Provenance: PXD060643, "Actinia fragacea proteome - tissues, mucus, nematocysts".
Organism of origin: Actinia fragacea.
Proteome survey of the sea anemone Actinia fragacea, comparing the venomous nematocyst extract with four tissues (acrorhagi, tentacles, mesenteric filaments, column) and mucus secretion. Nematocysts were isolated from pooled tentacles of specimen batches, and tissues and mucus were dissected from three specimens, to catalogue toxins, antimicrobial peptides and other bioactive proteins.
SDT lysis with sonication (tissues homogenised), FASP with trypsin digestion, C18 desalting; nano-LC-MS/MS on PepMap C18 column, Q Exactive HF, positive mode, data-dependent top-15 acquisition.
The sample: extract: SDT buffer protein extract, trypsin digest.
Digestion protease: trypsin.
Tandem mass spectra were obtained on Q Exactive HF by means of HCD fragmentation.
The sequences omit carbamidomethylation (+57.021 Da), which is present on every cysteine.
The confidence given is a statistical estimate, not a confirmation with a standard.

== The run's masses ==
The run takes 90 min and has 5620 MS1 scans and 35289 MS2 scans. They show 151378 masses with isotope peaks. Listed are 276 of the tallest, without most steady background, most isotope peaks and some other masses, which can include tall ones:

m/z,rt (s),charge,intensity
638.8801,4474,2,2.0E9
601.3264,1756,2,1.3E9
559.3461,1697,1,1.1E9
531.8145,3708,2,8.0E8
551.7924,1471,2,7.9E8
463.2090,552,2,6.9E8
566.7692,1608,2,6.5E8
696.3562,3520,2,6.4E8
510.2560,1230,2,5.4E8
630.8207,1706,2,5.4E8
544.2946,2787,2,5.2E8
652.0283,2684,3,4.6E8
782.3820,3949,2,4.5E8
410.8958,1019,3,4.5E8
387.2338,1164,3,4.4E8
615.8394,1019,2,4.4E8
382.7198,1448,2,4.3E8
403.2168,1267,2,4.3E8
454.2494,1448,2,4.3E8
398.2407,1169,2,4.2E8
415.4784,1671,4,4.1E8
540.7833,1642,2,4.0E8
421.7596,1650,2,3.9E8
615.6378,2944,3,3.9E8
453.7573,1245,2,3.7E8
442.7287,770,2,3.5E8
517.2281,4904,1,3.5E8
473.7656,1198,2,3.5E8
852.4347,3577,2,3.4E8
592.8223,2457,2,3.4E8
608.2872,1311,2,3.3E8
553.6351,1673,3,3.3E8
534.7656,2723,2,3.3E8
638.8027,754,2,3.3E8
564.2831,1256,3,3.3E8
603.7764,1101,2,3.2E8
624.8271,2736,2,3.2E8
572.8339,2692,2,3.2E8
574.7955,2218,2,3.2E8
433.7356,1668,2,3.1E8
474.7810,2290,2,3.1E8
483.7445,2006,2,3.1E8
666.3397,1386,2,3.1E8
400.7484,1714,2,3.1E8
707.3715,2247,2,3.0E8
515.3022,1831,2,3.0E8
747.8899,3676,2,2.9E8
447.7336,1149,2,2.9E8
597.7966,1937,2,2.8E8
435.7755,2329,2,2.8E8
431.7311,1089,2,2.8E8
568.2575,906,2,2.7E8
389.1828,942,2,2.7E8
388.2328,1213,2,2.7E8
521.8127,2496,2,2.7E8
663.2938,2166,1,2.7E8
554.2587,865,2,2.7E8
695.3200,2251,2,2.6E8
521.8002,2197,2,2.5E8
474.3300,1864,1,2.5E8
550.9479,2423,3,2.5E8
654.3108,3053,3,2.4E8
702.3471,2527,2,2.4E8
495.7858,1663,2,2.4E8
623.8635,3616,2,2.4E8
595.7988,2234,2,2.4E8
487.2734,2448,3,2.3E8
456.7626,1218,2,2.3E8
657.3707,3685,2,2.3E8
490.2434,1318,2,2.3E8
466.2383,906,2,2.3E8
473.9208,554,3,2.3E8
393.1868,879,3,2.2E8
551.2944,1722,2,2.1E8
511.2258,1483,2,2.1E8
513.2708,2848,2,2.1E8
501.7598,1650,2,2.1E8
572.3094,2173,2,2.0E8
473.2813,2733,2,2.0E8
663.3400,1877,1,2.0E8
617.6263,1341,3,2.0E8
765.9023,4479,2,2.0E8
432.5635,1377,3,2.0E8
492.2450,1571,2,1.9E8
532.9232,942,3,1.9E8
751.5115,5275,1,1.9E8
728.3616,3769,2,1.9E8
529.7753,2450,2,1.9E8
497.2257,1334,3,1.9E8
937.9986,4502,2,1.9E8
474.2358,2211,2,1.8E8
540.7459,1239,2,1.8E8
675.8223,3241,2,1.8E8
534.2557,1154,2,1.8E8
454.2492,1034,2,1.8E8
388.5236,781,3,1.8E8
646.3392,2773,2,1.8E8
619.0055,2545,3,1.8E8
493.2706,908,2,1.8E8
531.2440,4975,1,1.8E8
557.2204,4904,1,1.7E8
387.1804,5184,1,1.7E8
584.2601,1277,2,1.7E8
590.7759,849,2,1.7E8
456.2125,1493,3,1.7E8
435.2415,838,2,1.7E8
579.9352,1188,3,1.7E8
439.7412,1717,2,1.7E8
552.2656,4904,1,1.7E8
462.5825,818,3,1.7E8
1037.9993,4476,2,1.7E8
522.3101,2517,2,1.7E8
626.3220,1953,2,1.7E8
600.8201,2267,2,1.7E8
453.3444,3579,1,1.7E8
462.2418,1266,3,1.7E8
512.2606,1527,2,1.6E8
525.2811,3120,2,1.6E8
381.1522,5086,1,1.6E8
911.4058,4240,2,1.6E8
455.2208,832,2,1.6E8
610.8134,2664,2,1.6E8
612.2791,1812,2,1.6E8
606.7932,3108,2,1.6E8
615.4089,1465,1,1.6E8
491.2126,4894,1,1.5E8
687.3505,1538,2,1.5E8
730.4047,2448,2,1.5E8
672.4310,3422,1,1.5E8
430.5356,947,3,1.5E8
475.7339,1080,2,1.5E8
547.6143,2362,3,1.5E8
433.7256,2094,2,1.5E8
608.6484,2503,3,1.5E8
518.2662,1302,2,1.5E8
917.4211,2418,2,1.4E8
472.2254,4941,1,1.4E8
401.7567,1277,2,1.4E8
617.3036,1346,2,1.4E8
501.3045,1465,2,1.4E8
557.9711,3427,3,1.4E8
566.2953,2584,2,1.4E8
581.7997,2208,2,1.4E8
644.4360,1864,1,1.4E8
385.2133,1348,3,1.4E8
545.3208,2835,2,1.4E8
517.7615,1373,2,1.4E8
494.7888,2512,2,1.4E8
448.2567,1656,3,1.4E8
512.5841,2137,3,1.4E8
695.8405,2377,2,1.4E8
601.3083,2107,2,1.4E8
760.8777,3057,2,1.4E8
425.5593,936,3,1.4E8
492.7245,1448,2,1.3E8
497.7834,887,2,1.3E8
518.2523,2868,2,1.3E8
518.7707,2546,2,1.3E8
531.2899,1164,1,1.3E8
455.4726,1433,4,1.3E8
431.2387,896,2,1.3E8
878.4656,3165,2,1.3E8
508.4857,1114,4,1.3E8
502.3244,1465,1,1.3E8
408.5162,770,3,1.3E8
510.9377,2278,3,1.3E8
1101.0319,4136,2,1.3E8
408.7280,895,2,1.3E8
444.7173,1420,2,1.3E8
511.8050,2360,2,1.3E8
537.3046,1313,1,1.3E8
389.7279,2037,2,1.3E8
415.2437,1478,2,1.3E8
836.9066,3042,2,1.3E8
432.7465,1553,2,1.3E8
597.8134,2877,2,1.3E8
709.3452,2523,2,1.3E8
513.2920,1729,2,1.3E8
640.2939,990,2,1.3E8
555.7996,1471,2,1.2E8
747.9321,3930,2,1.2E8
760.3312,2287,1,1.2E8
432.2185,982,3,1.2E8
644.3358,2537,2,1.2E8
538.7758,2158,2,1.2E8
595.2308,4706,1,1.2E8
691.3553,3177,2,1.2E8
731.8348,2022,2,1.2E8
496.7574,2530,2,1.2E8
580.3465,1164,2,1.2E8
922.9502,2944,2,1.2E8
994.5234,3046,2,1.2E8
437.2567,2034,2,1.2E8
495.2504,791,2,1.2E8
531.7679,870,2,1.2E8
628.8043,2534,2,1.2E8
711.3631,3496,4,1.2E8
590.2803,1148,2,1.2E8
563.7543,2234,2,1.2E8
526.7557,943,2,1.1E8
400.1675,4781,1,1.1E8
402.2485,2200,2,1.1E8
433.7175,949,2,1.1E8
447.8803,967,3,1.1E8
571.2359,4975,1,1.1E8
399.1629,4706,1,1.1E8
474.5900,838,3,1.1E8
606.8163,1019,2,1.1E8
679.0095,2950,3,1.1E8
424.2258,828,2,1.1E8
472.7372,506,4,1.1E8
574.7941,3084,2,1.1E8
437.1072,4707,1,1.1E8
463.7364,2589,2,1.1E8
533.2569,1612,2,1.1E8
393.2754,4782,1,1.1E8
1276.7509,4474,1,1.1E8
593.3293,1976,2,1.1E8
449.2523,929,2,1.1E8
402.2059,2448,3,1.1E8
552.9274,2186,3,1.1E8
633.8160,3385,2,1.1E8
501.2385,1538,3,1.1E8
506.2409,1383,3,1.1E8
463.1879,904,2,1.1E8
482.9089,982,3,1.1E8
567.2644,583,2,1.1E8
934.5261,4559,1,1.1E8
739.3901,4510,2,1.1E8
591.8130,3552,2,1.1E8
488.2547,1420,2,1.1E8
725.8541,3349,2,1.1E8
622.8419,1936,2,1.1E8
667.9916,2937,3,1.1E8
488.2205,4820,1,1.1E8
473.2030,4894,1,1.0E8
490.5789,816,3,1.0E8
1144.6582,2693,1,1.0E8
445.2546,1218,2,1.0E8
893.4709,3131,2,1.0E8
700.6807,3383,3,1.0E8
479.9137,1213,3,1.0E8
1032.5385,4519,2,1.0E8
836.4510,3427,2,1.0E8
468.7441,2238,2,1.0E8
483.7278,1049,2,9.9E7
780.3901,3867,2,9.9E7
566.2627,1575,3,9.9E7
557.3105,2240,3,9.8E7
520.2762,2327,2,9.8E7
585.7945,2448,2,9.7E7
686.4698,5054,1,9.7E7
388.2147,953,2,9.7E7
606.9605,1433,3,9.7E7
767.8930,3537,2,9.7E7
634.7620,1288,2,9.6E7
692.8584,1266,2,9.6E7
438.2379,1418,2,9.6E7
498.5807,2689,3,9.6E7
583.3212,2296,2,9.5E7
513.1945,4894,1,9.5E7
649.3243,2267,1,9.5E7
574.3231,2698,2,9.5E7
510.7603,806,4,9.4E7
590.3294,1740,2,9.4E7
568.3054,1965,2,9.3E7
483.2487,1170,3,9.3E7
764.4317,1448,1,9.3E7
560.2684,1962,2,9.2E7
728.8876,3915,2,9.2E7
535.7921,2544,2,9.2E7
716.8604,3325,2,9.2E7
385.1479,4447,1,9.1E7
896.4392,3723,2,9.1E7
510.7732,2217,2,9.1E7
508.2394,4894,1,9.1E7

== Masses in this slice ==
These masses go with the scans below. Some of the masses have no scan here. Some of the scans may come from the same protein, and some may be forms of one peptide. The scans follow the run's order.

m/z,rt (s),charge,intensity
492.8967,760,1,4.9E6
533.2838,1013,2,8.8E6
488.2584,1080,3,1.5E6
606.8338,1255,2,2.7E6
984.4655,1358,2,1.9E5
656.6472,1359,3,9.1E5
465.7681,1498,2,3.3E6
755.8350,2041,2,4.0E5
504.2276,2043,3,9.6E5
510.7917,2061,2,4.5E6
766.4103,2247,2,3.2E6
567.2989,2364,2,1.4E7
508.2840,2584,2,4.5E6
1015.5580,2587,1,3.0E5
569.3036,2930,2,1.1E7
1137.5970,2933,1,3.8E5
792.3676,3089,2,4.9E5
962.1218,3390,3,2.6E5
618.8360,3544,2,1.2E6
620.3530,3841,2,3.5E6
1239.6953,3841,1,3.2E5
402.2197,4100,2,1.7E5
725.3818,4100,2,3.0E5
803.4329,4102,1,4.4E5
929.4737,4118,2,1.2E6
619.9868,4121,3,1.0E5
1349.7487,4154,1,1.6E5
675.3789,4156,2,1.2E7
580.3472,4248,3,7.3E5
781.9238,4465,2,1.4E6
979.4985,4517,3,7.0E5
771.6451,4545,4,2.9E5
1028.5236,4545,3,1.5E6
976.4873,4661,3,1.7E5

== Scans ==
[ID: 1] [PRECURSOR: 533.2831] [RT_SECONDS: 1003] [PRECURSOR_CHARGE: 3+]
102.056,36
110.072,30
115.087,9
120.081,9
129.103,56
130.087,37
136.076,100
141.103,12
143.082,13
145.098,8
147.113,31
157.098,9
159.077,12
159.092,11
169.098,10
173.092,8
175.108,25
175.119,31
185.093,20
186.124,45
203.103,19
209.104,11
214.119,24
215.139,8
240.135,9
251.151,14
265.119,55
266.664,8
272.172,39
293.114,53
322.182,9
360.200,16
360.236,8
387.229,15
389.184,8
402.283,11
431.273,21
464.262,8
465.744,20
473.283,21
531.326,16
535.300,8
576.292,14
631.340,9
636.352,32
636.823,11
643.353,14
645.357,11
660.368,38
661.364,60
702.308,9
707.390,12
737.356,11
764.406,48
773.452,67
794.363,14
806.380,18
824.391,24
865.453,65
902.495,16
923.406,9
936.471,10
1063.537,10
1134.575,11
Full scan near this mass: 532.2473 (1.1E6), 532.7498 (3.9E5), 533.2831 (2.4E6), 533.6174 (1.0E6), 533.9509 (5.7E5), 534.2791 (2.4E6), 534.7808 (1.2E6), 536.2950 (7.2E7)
Sequences that fit: none found

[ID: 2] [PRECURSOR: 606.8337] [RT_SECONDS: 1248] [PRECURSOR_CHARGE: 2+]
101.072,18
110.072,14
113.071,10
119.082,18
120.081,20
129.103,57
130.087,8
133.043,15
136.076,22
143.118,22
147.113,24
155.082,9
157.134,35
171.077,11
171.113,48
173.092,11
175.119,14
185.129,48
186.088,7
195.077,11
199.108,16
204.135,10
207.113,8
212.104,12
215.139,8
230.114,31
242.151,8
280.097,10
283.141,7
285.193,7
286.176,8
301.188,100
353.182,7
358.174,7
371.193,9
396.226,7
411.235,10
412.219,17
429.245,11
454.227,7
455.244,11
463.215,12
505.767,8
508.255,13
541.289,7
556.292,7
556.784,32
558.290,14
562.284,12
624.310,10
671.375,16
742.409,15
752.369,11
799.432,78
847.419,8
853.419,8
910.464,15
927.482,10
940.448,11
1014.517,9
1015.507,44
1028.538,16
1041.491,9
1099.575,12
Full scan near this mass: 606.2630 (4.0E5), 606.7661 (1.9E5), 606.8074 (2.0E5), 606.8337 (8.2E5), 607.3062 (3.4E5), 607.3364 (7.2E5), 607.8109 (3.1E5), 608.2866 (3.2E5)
Sequences that fit:
* IATQGALEQPGK (prob. 0.99)
Peaks accounted for:
101.072,imm. Q
129.103,y1-H2O
130.087,y1-NH3
147.113,y1
155.082,internal PG
157.134,a2
173.092,internal AT
185.129,b2
186.088,internal QG
204.135,y2
212.104,internal TQ-H2O
230.114,internal TQ
242.151,internal GAL
283.141,internal QPG
286.176,b3
301.188,y3
353.182,internal LEQ-H2O
358.174,internal ATQG
371.193,internal LEQ
396.226,b4-H2O
411.235,y4-H2O
412.219,y4-NH3
429.245,y4
454.227,b5-NH3
455.244,y9-H2O++
505.767,y10-H2O++
541.289,y11-H2O++
558.290,y5
671.375,y6
742.409,y7
799.432,y8
910.464,y9-NH3
927.482,y9
1028.538,y10
1099.575,y11

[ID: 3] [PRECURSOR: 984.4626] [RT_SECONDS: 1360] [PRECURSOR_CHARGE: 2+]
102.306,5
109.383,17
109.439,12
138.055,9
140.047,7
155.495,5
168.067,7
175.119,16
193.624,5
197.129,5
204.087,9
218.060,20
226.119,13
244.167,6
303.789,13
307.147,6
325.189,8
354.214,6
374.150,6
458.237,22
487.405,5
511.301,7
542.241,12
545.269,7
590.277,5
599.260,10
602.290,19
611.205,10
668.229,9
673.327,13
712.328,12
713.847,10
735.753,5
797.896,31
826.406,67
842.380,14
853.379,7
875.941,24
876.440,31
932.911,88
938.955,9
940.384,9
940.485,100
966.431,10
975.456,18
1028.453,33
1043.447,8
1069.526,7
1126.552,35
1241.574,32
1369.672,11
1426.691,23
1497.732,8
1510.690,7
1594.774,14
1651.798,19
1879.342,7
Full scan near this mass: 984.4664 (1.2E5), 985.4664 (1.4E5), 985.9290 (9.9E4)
Sequences that fit:
* GCVGPAGKDGEPGLAGSPGER (prob. 0.90)
Peaks accounted for:
175.119,y1
218.060,b2
226.119,internal GPA
325.189,internal VGPA
354.214,internal PAGK
374.150,b4
458.237,y4
542.241,b6
545.269,y5
599.260,b7
602.290,y6
673.327,y7
712.328,b16++
713.847,y15++
797.896,y17++
826.406,y18++
842.380,b9
875.941,y19++
876.440,y19++ isotope
940.485,y10
975.456,prec-H2O++
1028.453,b11
1069.526,y11
1126.552,y12
1241.574,y13
1369.672,y14
1426.691,y15
1497.732,y16
1510.690,b17
1594.774,y17
1651.798,y18

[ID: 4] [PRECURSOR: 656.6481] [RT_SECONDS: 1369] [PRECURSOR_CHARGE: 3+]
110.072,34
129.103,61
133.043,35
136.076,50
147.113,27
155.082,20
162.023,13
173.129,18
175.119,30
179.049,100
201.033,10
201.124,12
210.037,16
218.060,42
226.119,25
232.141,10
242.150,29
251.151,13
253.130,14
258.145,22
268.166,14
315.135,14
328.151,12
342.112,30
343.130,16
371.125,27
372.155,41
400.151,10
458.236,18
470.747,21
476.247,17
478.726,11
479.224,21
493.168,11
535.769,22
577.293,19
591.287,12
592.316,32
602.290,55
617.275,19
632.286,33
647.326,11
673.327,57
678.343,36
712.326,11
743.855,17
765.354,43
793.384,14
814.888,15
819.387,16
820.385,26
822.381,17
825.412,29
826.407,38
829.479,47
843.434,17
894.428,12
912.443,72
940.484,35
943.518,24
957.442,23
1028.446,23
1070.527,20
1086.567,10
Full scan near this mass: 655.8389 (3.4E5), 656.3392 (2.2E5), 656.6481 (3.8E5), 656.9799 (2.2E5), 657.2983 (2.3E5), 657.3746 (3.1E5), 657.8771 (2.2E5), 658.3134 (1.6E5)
Same neutral mass as scan 3, in a different charge state and at about the same time. Recurring here: that scan's b2, b11, y1, y4, y6, y7, y10 and y18++.
Sequences that fit:
* GCVGPAGKDGEPGLAGSPGER (prob. 0.90)
Peaks accounted for:
133.043,imm. C(cam)
175.119,y1
218.060,b2
226.119,internal GPA
242.150,internal GLA
268.166,internal PGL
458.236,y4
470.747,y10++
602.290,y6
673.327,y7
826.407,y18++
843.434,y9
940.484,y10
1028.446,b11

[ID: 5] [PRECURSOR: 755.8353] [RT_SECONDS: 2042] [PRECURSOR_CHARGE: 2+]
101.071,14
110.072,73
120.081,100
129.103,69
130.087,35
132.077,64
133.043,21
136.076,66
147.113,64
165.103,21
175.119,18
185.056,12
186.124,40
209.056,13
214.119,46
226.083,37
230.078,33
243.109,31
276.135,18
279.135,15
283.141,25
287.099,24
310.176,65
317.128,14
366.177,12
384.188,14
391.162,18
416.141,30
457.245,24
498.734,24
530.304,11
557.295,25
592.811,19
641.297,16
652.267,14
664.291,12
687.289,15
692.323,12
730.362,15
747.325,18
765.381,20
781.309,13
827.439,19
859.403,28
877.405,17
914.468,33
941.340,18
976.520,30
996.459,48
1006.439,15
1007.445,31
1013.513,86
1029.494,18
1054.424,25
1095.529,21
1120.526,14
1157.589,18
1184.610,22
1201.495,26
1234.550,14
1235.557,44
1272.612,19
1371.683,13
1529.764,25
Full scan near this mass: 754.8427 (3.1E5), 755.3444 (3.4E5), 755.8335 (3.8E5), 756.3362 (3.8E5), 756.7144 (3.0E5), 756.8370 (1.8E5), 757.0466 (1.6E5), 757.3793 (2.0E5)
Sequences that fit:
* DNGEVHECLFYK (prob. 0.99)
Peaks accounted for:
110.072,imm. H
120.081,imm. F
129.103,y1-H2O
130.087,y1-NH3
133.043,imm. C(cam)
136.076,imm. Y
147.113,y1
230.078,b2
287.099,b3
310.176,y2
366.177,internal EVH
391.162,b7++
416.141,b4
457.245,y3
498.734,y7++
641.297,y10++
652.267,b6
730.362,y5
747.325,prec-NH3++
781.309,b7
859.403,y6
941.340,b8
996.459,y7
1054.424,b9
1095.529,y8
1201.495,b10
Likely also present: NQPGQTISAVDKDSPAEQGGLR [z=3] - y1 175.119, b2 243.109, y5 530.304, y8 827.439, y9 914.468, y10 1029.494, y11 1157.589, y12 1272.612, y13 1371.683, y15 1529.764

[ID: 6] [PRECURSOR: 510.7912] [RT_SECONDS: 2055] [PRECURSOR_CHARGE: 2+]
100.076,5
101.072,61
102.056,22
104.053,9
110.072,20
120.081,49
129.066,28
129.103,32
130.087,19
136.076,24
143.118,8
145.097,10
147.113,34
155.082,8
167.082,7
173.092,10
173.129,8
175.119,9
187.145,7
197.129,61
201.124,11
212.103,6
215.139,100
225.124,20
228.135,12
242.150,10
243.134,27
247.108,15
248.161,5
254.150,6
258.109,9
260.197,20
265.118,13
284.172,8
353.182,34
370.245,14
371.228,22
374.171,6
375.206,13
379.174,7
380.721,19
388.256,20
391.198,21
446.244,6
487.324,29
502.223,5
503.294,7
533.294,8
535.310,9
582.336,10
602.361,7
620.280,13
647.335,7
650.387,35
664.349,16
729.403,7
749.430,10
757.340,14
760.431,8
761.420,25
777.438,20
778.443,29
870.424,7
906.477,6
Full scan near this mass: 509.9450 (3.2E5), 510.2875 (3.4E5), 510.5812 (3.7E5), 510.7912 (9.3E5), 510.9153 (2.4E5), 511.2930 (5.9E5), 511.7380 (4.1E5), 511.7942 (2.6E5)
Sequences that fit:
* EIQYVQLK (prob. 0.99)
Peaks accounted for:
101.072,imm. Q
102.056,a1
129.103,y1-H2O
130.087,y1-NH3
136.076,imm. Y
147.113,y1
215.139,a2
225.124,b2-H2O
228.135,internal VQ
242.150,internal IQ
243.134,b2
260.197,y2
353.182,b3-H2O
370.245,y3-H2O
371.228,y3-NH3
388.256,y3
391.198,internal QYV
487.324,y4
650.387,y5
761.420,y6-NH3
778.443,y6

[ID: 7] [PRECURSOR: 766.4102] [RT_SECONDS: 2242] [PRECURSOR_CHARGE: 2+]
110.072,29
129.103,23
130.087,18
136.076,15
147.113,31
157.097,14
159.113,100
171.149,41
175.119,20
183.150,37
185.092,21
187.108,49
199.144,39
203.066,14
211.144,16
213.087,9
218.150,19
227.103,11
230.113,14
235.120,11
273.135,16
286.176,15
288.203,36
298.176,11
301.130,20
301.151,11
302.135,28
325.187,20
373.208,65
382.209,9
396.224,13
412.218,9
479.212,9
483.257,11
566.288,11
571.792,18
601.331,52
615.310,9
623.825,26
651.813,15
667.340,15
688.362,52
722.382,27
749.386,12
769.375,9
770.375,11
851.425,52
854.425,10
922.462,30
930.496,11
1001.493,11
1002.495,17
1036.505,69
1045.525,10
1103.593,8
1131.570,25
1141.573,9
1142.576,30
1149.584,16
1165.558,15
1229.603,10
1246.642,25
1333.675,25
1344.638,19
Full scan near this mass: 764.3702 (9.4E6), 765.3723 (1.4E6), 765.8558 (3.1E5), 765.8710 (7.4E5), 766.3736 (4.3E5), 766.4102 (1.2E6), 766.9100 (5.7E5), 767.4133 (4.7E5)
Sequences that fit:
* VVSPLNAYSPSGNVK (prob. 0.75)
Peaks accounted for:
129.103,y1-H2O
130.087,y1-NH3
136.076,imm. Y
147.113,y1
171.149,a2
199.144,b2
286.176,b3
298.176,internal SPL
325.187,internal PLN
396.224,internal PLNA
412.218,internal SPLN
566.288,y11-H2O++
601.331,y6
615.310,y12-NH3++
623.825,y12++
667.340,y13++
688.362,y7
851.425,y8
922.462,y9
1036.505,y10
1131.570,y11-H2O
1149.584,y11
1246.642,y12
1333.675,y13

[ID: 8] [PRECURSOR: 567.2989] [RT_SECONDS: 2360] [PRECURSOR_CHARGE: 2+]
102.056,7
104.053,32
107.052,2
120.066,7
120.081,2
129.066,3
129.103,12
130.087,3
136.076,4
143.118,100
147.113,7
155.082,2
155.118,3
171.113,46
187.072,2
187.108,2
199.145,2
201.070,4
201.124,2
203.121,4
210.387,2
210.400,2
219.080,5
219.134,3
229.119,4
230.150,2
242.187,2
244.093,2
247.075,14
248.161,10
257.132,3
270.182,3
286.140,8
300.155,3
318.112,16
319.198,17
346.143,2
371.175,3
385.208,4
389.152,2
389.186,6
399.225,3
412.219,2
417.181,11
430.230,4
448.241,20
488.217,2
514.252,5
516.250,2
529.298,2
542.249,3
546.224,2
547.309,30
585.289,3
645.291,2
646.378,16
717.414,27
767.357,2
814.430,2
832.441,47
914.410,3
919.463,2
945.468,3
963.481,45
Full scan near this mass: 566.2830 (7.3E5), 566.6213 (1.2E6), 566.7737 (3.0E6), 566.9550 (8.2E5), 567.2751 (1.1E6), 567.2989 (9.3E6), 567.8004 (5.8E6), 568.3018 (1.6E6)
Sequences that fit:
* AVMDAVVEATK (prob. 0.99)
Peaks accounted for:
102.056,imm. E
104.053,imm. M
129.103,y1-H2O
130.087,y1-NH3
143.118,a2
147.113,y1
171.113,b2
187.072,internal DA
199.145,internal VV
201.124,internal VE-CO
219.080,internal MD-CO
229.119,internal VE
230.150,y2-H2O
247.075,internal MD
248.161,y2
270.182,internal AVV
286.140,internal DAV
300.155,internal VEA
318.112,internal MDA
319.198,y3
346.143,internal VMD
385.208,internal DAVV
389.186,a4
399.225,internal AVVE
417.181,b4
430.230,y4-H2O
448.241,y4
488.217,b5
529.298,y5-H2O
547.309,y5
646.378,y6
717.414,y7
814.430,y8-H2O
832.441,y8
945.468,y9-H2O
963.481,y9

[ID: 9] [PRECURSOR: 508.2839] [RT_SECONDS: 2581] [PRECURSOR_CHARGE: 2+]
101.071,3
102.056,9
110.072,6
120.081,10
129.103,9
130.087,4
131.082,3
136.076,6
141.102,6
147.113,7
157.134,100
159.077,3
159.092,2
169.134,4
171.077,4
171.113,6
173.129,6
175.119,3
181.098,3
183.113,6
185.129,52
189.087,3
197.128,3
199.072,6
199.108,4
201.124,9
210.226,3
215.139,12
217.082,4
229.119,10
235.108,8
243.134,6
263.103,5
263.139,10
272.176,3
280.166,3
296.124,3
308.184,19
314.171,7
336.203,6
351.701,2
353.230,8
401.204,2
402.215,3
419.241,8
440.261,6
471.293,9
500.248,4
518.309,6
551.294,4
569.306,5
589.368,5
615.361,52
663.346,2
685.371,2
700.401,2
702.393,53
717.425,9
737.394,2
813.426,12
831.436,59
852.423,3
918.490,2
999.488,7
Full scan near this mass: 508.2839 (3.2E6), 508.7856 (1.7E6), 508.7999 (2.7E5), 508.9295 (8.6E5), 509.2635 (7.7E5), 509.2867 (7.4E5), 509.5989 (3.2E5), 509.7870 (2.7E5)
Sequences that fit:
* ALESPVRPF (prob. 0.99)
Peaks accounted for:
102.056,imm. E
120.081,imm. F
157.134,a2
169.134,internal PV-CO
185.129,b2
189.087,internal ES-CO
197.128,internal PV
199.072,internal ES-H2O
215.139,internal LE-CO
217.082,internal ES
243.134,internal LE
263.139,y2
308.184,y5++
314.171,b3
351.701,y6++
353.230,internal PVR
401.204,b4
402.215,y3-NH3
419.241,y3
440.261,internal SPVR
518.309,y4
615.361,y5
685.371,y6-NH3
702.393,y6
813.426,y7-H2O
831.436,y7

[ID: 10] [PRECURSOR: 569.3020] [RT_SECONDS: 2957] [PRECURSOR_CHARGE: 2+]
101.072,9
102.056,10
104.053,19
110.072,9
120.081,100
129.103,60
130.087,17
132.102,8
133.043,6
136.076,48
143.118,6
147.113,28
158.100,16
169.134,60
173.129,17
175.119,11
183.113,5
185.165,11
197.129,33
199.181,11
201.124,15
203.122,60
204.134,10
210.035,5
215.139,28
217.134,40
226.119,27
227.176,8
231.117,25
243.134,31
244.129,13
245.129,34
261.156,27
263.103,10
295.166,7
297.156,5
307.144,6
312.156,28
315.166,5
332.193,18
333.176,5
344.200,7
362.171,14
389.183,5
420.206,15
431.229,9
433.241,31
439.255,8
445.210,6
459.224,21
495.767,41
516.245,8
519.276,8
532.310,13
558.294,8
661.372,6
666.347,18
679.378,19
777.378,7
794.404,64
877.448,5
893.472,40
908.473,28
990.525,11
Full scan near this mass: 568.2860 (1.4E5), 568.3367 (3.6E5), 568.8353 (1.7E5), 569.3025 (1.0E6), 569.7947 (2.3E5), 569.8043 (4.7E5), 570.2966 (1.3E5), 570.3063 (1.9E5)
Sequences that fit:
* FPVDFVTANK (prob. 0.99)
Peaks accounted for:
120.081,imm. F
129.103,y1-H2O
130.087,y1-NH3
147.113,y1
169.134,internal PV-CO
173.129,internal VT-CO
183.113,internal VT-H2O
197.129,internal PV
201.124,internal VT
217.134,a2
244.129,y2-NH3
245.129,b2
261.156,y2
263.103,internal DF
312.156,internal PVD
315.166,y3-NH3
332.193,y3
344.200,b3
362.171,internal VDF
431.229,a4
433.241,y4
459.224,b4
495.767,y9++
532.310,y5
558.294,internal PVDFV
661.372,y6-H2O
679.378,y6
777.378,y7-NH3
794.404,y7
877.448,b8
893.472,y8
990.525,y9

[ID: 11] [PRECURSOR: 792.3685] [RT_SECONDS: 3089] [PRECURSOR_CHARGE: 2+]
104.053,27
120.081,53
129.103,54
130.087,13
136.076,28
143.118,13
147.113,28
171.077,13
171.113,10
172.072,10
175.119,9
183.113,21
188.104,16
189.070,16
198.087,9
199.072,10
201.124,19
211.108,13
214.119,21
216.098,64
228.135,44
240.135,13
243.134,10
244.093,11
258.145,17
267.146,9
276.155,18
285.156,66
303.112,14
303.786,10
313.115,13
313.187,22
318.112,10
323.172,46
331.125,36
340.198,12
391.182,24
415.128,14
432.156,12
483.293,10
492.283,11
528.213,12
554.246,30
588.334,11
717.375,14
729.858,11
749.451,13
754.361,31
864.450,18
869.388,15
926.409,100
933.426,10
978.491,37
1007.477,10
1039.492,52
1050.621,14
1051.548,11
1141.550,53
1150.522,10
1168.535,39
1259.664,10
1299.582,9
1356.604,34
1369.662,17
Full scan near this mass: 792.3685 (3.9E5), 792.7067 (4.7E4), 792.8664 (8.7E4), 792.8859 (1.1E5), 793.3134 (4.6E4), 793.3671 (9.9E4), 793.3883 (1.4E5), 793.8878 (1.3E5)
Sequences that fit:
* LNGMEIGDSLYDEK (prob. 0.99)
Peaks accounted for:
104.053,imm. M
129.103,y1-H2O
130.087,y1-NH3
136.076,imm. Y
143.118,internal IG-CO
147.113,y1
171.113,internal IG
172.072,internal NG
183.113,internal SL-H2O
189.070,internal GM
201.124,internal SL
211.108,b2-NH3
228.135,b2
243.134,internal EI
258.145,y2-H2O
267.146,b3-H2O
276.155,y2
285.156,b3
303.112,internal NGM
318.112,internal GME
391.182,y3
432.156,internal NGME
528.213,b5-NH3
554.246,y4
754.361,y6
869.388,y7
926.409,y8
1039.492,y9
1150.522,y10-H2O
1168.535,y10
1299.582,y11
1356.604,y12

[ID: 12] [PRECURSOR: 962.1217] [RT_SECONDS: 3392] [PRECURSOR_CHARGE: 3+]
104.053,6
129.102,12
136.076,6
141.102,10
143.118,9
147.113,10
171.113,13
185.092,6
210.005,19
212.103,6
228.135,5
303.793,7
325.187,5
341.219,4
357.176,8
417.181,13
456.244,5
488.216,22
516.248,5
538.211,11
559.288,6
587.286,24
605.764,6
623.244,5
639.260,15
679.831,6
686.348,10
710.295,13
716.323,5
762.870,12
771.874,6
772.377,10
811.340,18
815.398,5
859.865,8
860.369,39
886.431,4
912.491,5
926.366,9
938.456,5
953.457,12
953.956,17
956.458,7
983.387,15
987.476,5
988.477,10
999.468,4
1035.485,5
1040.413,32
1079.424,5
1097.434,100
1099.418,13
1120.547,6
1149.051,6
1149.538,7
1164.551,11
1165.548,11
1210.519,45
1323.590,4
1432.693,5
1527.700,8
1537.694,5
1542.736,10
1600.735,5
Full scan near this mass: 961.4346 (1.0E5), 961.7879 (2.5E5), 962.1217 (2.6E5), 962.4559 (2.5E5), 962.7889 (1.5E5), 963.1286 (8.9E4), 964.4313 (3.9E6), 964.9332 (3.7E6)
Sequences that fit:
* AVMDAVVEATKN(deam)GATTIIGGGDTATCCAK via the M+1 peak (prob. 0.90)
Peaks accounted for:
104.053,imm. M
129.102,y1-H2O
143.118,a2
147.113,y1
171.113,b2
228.135,internal IGG
341.219,internal IIGG
417.181,b4
488.216,b5
538.211,y4
559.288,a6
587.286,b6
605.764,y12++
639.260,y5
679.831,b14++
686.348,b7
710.295,y6
771.874,b16-H2O++
772.377,b16-NH3++
811.340,y7
815.398,b8
886.431,b9
926.366,y8
983.387,y9
987.476,b10
988.477,b10 isotope
999.468,y20++
1040.413,y10
1079.424,y11-H2O
1097.434,y11
1149.051,y23++
1210.519,y12
1323.590,y13
1542.736,b16-H2O

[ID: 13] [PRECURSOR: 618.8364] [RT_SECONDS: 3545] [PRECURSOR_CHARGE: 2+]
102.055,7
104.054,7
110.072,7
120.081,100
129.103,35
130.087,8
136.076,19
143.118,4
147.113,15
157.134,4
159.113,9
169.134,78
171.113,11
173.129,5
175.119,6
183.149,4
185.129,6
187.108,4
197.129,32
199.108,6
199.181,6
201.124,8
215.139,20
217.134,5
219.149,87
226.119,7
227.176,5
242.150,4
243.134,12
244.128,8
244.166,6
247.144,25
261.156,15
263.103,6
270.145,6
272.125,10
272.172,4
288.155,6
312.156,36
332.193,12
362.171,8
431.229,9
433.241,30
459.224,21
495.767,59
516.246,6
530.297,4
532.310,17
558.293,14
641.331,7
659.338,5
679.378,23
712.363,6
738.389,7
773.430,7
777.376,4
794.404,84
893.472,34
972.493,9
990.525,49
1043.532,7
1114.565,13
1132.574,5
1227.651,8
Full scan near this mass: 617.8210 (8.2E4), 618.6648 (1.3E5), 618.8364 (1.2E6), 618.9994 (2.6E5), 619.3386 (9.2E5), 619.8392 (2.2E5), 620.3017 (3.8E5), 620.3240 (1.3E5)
Compared with scan 10, the neutral mass is about 99.07 Da heavier. Recurring here: that scan's y3, y4, y5, y6, y7, y8, y9 and y9++. Shifted by that mass: that scan's b4 to 558.293 (b5 here).
Sequences that fit:
* VFPVDFVTANK (prob. 0.99)
Peaks accounted for:
120.081,imm. F
129.103,y1-H2O
130.087,y1-NH3
147.113,y1
169.134,internal PV-CO
173.129,internal VT-CO
197.129,internal PV
201.124,internal VT
219.149,a2
244.128,y2-NH3
247.144,b2
261.156,y2
263.103,internal DF
312.156,internal PVD
332.193,y3
362.171,internal VDF
433.241,y4
459.224,internal FPVD
495.767,y9++
530.297,a5
532.310,y5
558.293,b5
659.338,internal PVDFVT
679.378,y6
777.376,y7-NH3
794.404,y7
893.472,y8
990.525,y9

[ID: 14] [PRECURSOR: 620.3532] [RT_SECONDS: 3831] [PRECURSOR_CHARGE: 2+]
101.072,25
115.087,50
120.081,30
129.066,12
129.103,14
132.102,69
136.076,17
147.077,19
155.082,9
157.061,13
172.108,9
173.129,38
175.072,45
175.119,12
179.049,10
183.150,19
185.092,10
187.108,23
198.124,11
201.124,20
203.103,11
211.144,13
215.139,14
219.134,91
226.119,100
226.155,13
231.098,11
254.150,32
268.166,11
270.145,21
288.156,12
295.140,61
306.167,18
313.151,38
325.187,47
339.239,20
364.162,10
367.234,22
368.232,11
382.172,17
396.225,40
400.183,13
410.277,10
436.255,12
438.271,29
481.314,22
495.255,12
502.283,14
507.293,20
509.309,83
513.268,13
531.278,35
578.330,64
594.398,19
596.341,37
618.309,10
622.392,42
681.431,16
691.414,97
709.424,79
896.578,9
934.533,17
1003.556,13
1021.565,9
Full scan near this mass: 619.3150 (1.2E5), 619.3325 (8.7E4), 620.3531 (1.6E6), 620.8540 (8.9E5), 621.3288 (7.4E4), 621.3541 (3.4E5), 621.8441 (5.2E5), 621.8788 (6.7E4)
Sequences that fit:
* LPGVAALSPQSSI (prob. 0.99)
Peaks accounted for:
101.072,imm. Q
132.102,y1
147.077,internal SS-CO
155.082,internal PG
157.061,internal SS-H2O
175.072,internal SS
183.150,a2
185.092,internal SP
198.124,internal PQ-CO
201.124,y2-H2O
211.144,b2
219.134,y2
226.119,internal PQ
254.150,internal PGV
268.166,b3
288.156,y3-H2O
295.140,internal SPQ-H2O
306.167,y3
313.151,internal SPQ
325.187,internal PGVA
339.239,a4
367.234,b4
396.225,internal PGVAA
400.183,internal SPQS
410.277,a5
438.271,b5
481.314,a6
509.309,b6
513.268,y5-H2O
531.278,y5
594.398,a7
618.309,y6
622.392,b7
681.431,a8
691.414,b8-H2O
709.424,b8
934.533,b10
1003.556,b11-H2O
1021.565,b11

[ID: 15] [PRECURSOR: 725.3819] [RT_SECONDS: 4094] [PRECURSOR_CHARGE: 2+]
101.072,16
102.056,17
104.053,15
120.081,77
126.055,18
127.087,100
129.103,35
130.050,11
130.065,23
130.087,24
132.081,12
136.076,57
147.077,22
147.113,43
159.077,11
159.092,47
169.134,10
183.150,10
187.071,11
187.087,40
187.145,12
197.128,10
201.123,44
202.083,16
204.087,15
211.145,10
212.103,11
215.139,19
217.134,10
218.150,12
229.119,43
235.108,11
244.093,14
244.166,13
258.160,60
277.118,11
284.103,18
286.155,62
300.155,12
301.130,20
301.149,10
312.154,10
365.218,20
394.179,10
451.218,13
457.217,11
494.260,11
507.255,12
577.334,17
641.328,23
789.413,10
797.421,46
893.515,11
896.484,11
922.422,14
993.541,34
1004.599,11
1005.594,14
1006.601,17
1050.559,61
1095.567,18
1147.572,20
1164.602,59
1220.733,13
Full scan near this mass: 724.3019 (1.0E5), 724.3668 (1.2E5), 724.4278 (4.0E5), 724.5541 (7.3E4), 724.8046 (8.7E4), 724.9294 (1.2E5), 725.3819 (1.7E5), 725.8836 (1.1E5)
Sequences that fit:
* VWNGPVGVFEFAK (prob. 0.99)
Peaks accounted for:
102.056,imm. E
120.081,imm. F
129.103,y1-H2O
130.087,y1-NH3
147.113,y1
159.092,imm. W
169.134,internal PV-CO
197.128,internal PV
201.123,y2-NH3
218.150,y2
258.160,a2
277.118,internal FE
286.155,b2
301.130,internal WN
365.218,y3
457.217,b4
494.260,y4
641.328,y5
797.421,y7
896.484,y8
993.541,y9
1050.559,y10
1147.572,y11-NH3
1164.602,y11

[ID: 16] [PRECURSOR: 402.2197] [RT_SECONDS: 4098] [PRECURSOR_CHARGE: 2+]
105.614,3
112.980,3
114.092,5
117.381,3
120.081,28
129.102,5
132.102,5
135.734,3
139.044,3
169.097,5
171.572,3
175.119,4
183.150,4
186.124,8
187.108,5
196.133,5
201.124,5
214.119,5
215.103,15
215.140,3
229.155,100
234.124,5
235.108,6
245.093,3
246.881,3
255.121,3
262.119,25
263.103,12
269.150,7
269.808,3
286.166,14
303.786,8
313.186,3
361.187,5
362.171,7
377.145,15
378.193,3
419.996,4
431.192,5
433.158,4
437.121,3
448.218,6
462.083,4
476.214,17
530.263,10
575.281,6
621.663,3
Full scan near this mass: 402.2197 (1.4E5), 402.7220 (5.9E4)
Sequences that fit:
* VDFNVPL (prob. 0.95)
Peaks accounted for:
114.092,y1-H2O
120.081,imm. F
132.102,y1
186.124,internal NV-CO
187.108,a2
214.119,internal NV
215.103,b2
229.155,y2
234.124,internal FN-CO
235.108,internal DF-CO
262.119,internal FN
263.103,internal DF
361.187,internal FNV
362.171,b3
377.145,internal DFN
448.218,a4
476.214,b4
575.281,b5

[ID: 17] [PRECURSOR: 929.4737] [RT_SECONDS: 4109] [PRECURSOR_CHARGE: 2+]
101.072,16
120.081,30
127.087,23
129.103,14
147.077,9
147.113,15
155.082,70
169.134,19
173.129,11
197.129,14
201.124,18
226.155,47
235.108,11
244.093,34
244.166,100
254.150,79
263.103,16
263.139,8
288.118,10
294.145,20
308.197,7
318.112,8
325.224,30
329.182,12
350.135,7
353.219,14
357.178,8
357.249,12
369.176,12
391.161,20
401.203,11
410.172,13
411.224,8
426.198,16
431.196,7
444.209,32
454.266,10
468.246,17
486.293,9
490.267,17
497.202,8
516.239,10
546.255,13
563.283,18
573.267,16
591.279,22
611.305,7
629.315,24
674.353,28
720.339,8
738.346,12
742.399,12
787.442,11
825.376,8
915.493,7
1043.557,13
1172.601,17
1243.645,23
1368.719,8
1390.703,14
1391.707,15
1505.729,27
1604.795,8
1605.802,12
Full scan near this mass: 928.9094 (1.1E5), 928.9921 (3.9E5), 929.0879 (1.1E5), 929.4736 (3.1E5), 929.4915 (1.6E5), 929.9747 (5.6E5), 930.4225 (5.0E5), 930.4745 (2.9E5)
Sequences that fit:
* GPVVDFAEQQIGMEIPK (prob. 0.99)
Peaks accounted for:
101.072,imm. Q
120.081,imm. F
127.087,a2
129.103,y1-H2O
147.113,y1
155.082,b2
169.134,internal PV-CO
197.129,internal PV
226.155,a3
235.108,internal DF-CO
244.166,y2
254.150,b3
263.103,internal DF
318.112,internal GME
325.224,a4
353.219,b4
357.249,y3
411.224,internal PVVD
431.196,internal IGME
468.246,b5
486.293,y4
674.353,y6
787.442,y7
915.493,y8
1043.557,y9
1172.601,y10
1243.645,y11
1390.703,y12
1391.707,y12 isotope
1505.729,y13
1604.795,y14
1605.802,y14 isotope

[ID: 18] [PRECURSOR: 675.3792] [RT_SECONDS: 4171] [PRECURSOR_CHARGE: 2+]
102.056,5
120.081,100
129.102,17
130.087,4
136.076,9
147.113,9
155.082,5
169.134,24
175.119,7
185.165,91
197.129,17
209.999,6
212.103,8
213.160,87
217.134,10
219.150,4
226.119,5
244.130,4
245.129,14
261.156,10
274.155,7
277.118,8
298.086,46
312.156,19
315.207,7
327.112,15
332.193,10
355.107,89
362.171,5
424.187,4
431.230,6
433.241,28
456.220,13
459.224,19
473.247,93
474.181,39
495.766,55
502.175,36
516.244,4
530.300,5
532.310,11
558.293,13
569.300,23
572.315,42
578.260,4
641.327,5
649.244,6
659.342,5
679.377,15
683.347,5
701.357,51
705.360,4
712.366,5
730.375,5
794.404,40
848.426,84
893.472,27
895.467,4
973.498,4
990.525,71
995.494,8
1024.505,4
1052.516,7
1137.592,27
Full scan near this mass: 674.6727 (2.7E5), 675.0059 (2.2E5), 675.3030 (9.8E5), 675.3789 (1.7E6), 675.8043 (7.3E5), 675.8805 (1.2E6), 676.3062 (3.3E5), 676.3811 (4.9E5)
Against scan 13, this peptide measures about 113.09 Da heavier. Shared peaks include that scan's y3, y4, y5, y6, y7, y8, y9 and y9++.
Sequences that fit:
* LVFPVDFVTANK (prob. 0.99)
Peaks accounted for:
120.081,imm. F
129.102,y1-H2O
130.087,y1-NH3
147.113,y1
169.134,internal PV-CO
185.165,a2
197.129,internal PV
213.160,b2
217.134,internal FP-CO
244.130,y2-NH3
245.129,internal FP
261.156,y2
312.156,internal PVD
332.193,y3
362.171,internal VDF
433.241,y4
459.224,internal FPVD
495.766,y9++
532.310,y5
558.293,internal PVDFV
569.300,y10++
659.342,internal PVDFVT
679.377,y6
794.404,y7
893.472,y8
973.498,y9-NH3
990.525,y9
1137.592,y10

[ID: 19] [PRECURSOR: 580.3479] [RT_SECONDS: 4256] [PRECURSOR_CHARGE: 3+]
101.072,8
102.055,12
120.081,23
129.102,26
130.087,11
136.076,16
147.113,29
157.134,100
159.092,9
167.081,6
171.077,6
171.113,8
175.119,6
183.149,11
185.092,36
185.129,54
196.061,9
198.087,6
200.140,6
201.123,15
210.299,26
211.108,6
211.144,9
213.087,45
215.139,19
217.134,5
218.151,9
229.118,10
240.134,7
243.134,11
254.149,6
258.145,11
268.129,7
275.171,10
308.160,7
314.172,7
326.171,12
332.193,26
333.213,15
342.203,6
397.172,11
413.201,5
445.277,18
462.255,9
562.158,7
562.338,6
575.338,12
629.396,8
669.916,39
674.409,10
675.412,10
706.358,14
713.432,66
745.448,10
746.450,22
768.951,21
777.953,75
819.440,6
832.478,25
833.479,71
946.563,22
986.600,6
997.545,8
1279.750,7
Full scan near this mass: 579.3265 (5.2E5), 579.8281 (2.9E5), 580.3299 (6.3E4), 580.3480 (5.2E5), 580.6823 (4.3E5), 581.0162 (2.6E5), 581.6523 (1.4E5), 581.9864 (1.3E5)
Compared with scan 9, this peptide measures about 723.47 Da heavier. The peaks in common include scan 9's b2 and b3. Shifted by that mass, divided by the ion's charge: scan 9's y2 to 986.600 (y10 here), y5++ to 669.916 (y13++ here), y6++ to 713.432 (y14++ here).
Sequences that fit:
* ALESPVRPFLAILGGAK (prob. 0.99)
Peaks accounted for:
102.055,imm. E
120.081,imm. F
129.102,y1-H2O
130.087,y1-NH3
147.113,y1
157.134,a2
167.081,internal SP-H2O
171.113,internal LG
185.092,internal SP
185.129,b2
200.140,y2-H2O
201.123,y2-NH3
215.139,internal LE-CO
218.151,y2
243.134,internal LE
258.145,y3-NH3
275.171,y3
314.172,b3
332.193,y4
413.201,internal ESPV
445.277,y5
629.396,y7
669.916,y13++
713.432,y14++
768.951,y15-H2O++
777.953,y15++
986.600,y10
997.545,b9

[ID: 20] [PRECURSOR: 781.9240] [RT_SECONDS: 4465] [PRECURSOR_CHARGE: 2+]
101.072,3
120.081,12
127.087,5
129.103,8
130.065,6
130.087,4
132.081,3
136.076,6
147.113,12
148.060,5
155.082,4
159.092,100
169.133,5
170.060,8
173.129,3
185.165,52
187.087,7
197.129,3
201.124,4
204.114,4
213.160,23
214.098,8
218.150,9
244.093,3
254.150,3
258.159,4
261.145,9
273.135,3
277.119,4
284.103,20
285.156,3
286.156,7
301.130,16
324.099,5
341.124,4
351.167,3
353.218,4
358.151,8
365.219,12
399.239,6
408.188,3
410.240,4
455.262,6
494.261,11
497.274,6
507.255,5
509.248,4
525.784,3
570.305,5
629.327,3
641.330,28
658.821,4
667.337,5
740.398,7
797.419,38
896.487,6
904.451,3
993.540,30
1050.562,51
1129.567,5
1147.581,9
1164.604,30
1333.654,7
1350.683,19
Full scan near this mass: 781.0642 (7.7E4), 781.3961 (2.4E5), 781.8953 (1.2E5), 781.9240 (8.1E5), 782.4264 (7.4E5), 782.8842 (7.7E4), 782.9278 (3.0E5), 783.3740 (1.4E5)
Relative to scan 15, this peptide measures about 113.08 Da heavier. Shared peaks include that scan's y3, y4, y5, y7, y8, y9, y10 and y11. Shifted by that mass: scan 15's b2 to 399.239 (b3 here), b4 to 570.305 (b5 here).
Sequences that fit:
* IVWNGPVGVFEFAK (prob. 0.99)
Peaks accounted for:
120.081,imm. F
127.087,internal GP-CO
129.103,y1-H2O
130.087,y1-NH3
147.113,y1
155.082,internal GP
159.092,imm. W
169.133,internal PV-CO
185.165,a2
197.129,internal PV
201.124,y2-NH3
213.160,b2
218.150,y2
254.150,internal GPV
258.159,internal VW-CO
273.135,internal WN-CO
277.119,internal FE
286.156,internal VW
301.130,internal WN
353.218,internal PVGV
358.151,internal WNG
365.219,y3
399.239,b3
494.261,y4
497.274,y9++
525.784,y10++
570.305,b5
629.327,internal PVGVFE
641.330,y5
667.337,y12-NH3++
740.398,y6
797.419,y7
896.487,y8
993.540,y9
1050.562,y10
1147.581,y11-NH3
1164.604,y11
1333.654,y12-NH3
1350.683,y12

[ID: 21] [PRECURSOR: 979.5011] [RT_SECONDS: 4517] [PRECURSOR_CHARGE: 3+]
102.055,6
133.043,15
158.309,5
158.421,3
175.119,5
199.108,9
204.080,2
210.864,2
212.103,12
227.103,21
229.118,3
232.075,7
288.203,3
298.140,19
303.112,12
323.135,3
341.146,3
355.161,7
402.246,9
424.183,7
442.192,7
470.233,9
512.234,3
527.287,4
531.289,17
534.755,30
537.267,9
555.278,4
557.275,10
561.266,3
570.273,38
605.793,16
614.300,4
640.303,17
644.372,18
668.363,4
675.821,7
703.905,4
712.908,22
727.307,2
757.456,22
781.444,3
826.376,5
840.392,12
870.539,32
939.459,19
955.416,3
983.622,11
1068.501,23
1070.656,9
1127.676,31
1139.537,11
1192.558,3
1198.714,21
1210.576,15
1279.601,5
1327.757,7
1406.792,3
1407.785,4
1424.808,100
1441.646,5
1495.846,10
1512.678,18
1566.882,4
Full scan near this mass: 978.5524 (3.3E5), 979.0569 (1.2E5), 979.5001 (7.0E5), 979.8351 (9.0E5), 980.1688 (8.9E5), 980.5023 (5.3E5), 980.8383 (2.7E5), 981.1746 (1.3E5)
Sequences that fit:
* LPSCVGPEVEAACAAPEAGSIILLENLR (prob. 0.95)
Peaks accounted for:
102.055,imm. E
133.043,imm. C(cam)
175.119,y1
199.108,internal PE-CO
204.080,internal AC-CO
227.103,internal PE
229.118,internal EV
232.075,internal AC
288.203,y2
298.140,internal APE
303.112,internal AAC
355.161,internal PEAG
402.246,y3
442.192,internal PEAGS
531.289,y4
555.278,internal PEAGSI
557.275,b5
614.300,b6
644.372,y5
703.905,y13-H2O++
712.908,y13++
757.456,y6
840.392,b8
870.539,y7
939.459,b9
983.622,y8
1068.501,b10
1070.656,y9
1127.676,y10
1139.537,b11
1192.558,b12-H2O
1198.714,y11
1210.576,b12
1327.757,y12
1406.792,y13-H2O
1407.785,y13-NH3
1424.808,y13
1441.646,b14
1495.846,y14
1512.678,b15
1566.882,y15

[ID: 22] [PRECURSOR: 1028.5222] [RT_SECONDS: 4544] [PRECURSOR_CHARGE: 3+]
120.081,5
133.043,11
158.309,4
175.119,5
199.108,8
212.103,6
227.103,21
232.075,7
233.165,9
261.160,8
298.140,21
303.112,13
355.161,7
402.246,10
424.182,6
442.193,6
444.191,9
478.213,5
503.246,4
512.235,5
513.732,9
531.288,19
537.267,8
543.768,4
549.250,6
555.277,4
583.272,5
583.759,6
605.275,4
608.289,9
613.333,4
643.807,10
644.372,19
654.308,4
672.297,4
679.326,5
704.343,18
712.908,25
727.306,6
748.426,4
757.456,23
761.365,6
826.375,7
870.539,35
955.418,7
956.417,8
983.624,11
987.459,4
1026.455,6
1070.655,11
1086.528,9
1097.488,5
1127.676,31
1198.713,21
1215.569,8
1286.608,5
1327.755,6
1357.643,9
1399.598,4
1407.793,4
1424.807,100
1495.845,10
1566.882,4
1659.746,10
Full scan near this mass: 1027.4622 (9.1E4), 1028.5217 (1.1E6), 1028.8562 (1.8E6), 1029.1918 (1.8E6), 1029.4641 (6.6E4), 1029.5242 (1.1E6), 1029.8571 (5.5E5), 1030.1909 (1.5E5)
Relative to scan 21, the neutral mass is about 147.06 Da heavier. The peaks in common include scan 21's y9, y10, y11, y12, y13, y13++, y14 and y15. Shifted by that mass: scan 21's b5 to 704.343 (b6 here), b6 to 761.365 (b7 here), b8 to 987.459 (b9 here), b9 to 1086.528 (b10 here), b10 to 1215.569 (b11 here).
Sequences that fit:
* FLPSCVGPEVEAACAAPEAGSIILLENLR (prob. 0.99)
Peaks accounted for:
120.081,imm. F
133.043,imm. C(cam)
175.119,y1
199.108,internal PE-CO
227.103,internal PE
232.075,internal AC
233.165,a2
261.160,b2
298.140,internal APE
303.112,internal AAC
355.161,internal PEAG
402.246,y3
442.193,internal PEAGS
444.191,internal PSCV
531.288,y4
555.277,internal PEAGSI
605.275,b5
644.372,y5
704.343,b6
712.908,y13++
748.426,y14++
757.456,y6
761.365,b7
870.539,y7
983.624,y8
987.459,b9
1070.655,y9
1086.528,b10
1127.676,y10
1198.713,y11
1215.569,b11
1286.608,b12
1327.755,y12
1357.643,b13
1407.793,y13-NH3
1424.807,y13
1495.845,y14
1566.882,y15
1659.746,b16

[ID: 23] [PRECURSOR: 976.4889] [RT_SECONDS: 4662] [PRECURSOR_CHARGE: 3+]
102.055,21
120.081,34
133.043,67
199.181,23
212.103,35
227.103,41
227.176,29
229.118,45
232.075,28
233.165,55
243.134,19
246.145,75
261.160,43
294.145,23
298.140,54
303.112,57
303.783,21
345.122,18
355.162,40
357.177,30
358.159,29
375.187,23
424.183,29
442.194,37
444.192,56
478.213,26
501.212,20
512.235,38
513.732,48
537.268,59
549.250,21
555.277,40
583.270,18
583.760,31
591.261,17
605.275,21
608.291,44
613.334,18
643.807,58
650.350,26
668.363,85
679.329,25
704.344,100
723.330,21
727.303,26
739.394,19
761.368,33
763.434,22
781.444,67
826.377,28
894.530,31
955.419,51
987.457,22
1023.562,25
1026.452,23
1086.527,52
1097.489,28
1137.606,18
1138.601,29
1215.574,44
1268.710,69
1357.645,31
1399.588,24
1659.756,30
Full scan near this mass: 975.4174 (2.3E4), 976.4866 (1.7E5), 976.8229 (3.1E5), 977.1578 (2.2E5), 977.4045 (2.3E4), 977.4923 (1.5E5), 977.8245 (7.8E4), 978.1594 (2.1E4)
Relative to scan 22, the neutral mass is about 156.10 Da lighter. Recurring here: scan 22's b5, b6, b7, b9, b10, b11, b13 and b16. Shifted by that mass: that scan's y3 to 246.145 (y2 here), y4 to 375.187 (y3 here), y13 to 1268.710 (y12 here).
Sequences that fit:
* FLPSCVGPEVEAACAAPEAGSIILLENL (prob. 0.90)
Peaks accounted for:
102.055,imm. E
120.081,imm. F
133.043,imm. C(cam)
229.118,y2-NH3
233.165,a2
246.145,y2
261.160,b2
298.140,internal APE
303.112,internal AAC
345.122,internal PSC
355.162,internal PEAG
357.177,y3-H2O
358.159,y3-NH3
375.187,y3
442.194,internal PEAGS
444.192,internal PSCV
501.212,internal PSCVG
555.277,internal PEAGSI
605.275,b5
704.344,b6
761.368,b7
987.457,b9
1086.527,b10
1215.574,b11
1268.710,y12
1357.645,b13
1659.756,b16

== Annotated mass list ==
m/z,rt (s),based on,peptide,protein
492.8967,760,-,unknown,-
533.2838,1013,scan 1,unknown,-
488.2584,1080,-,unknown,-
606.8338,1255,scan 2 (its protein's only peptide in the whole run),IATQGALEQPGK,Lactadherin-like (A0A6P8I3H2) (rests on one peptide)
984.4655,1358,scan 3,GCVGPAGKDGEPGLAGSPGER,Collagen alpha-1(II) chain-like isoform X1 (A0A6P8IT22)
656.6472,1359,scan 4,GCVGPAGKDGEPGLAGSPGER,Collagen alpha-1(II) chain-like isoform X1 (A0A6P8IT22)
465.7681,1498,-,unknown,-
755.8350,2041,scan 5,DNGEVHECLFYK,Collagen triple helix repeat-containing protein 1-like isoform X1 (A0A6P8I4T5)
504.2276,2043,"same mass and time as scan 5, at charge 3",DNGEVHECLFYK,Collagen triple helix repeat-containing protein 1-like isoform X1 (A0A6P8I4T5)
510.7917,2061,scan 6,EIQYVQLK,Twinfilin (A0A6P8I3L8)
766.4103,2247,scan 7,VVSPLNAYSPSGNVK (uncertain),-
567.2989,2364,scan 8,AVMDAVVEATK,Phosphoglycerate kinase (A0A6P8IBD6)
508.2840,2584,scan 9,ALESPVRPF,Phosphoglycerate kinase (A0A6P8IBD6)
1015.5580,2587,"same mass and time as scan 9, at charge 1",ALESPVRPF,Phosphoglycerate kinase (A0A6P8IBD6)
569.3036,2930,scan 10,FPVDFVTANK,Phosphoglycerate kinase (A0A6P8IBD6)
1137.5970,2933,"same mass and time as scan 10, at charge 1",FPVDFVTANK,Phosphoglycerate kinase (A0A6P8IBD6)
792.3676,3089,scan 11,LNGMEIGDSLYDEK,Phosphoglycerate kinase (A0A6P8IBD6)
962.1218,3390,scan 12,AVMDAVVEATKN(deam)GATTIIGGGDTATCCAK via the M+1 peak,Phosphoglycerate kinase (A0A6P8IBD6)
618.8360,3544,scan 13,VFPVDFVTANK,Phosphoglycerate kinase (A0A6P8IBD6)
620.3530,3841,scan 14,LPGVAALSPQSSI,Phosphoglycerate kinase (A0A6P8IBD6)
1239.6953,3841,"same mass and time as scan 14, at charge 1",LPGVAALSPQSSI,Phosphoglycerate kinase (A0A6P8IBD6)
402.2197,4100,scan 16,VDFNVPL,Phosphoglycerate kinase (A0A6P8IBD6)
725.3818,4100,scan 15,VWNGPVGVFEFAK,Phosphoglycerate kinase (A0A6P8IBD6)
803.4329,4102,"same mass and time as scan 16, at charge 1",VDFNVPL,Phosphoglycerate kinase (A0A6P8IBD6)
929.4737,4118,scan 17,GPVVDFAEQQIGMEIPK,Twinfilin (A0A6P8I3L8)
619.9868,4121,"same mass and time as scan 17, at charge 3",GPVVDFAEQQIGMEIPK,Twinfilin (A0A6P8I3L8)
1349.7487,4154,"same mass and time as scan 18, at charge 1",LVFPVDFVTANK,Phosphoglycerate kinase (A0A6P8IBD6)
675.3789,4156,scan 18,LVFPVDFVTANK,Phosphoglycerate kinase (A0A6P8IBD6)
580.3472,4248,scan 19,ALESPVRPFLAILGGAK,Phosphoglycerate kinase (A0A6P8IBD6)
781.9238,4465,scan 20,IVWNGPVGVFEFAK,Phosphoglycerate kinase (A0A6P8IBD6)
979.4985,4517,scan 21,LPSCVGPEVEAACAAPEAGSIILLENLR,Phosphoglycerate kinase (A0A6P8IBD6)
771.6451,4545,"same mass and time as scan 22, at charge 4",FLPSCVGPEVEAACAAPEAGSIILLENLR,Phosphoglycerate kinase (A0A6P8IBD6)
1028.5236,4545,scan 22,FLPSCVGPEVEAACAAPEAGSIILLENLR,Phosphoglycerate kinase (A0A6P8IBD6)
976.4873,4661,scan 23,FLPSCVGPEVEAACAAPEAGSIILLENL,Phosphoglycerate kinase (A0A6P8IBD6)

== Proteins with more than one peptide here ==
- Scans 6 and 17: 2 peptides of Twinfilin (LOC116298198, A0A6P8I3L8, Actinia tenebrosa). These scans cover residues 197-204 and 278-294 of its 350 residues.
- Scans 8, 9, 10, 11, 12, 13, 14, 15, 16, 18, 19, 20, 21, 22 and 23: 15 peptides of Phosphoglycerate kinase (LOC116299999, A0A6P8IBD6, Actinia tenebrosa). These scans cover residues 22-28, 93-121, 198-214, 246-259, 278-289, 332-345, 352-380 and 406-418 of its 418 residues.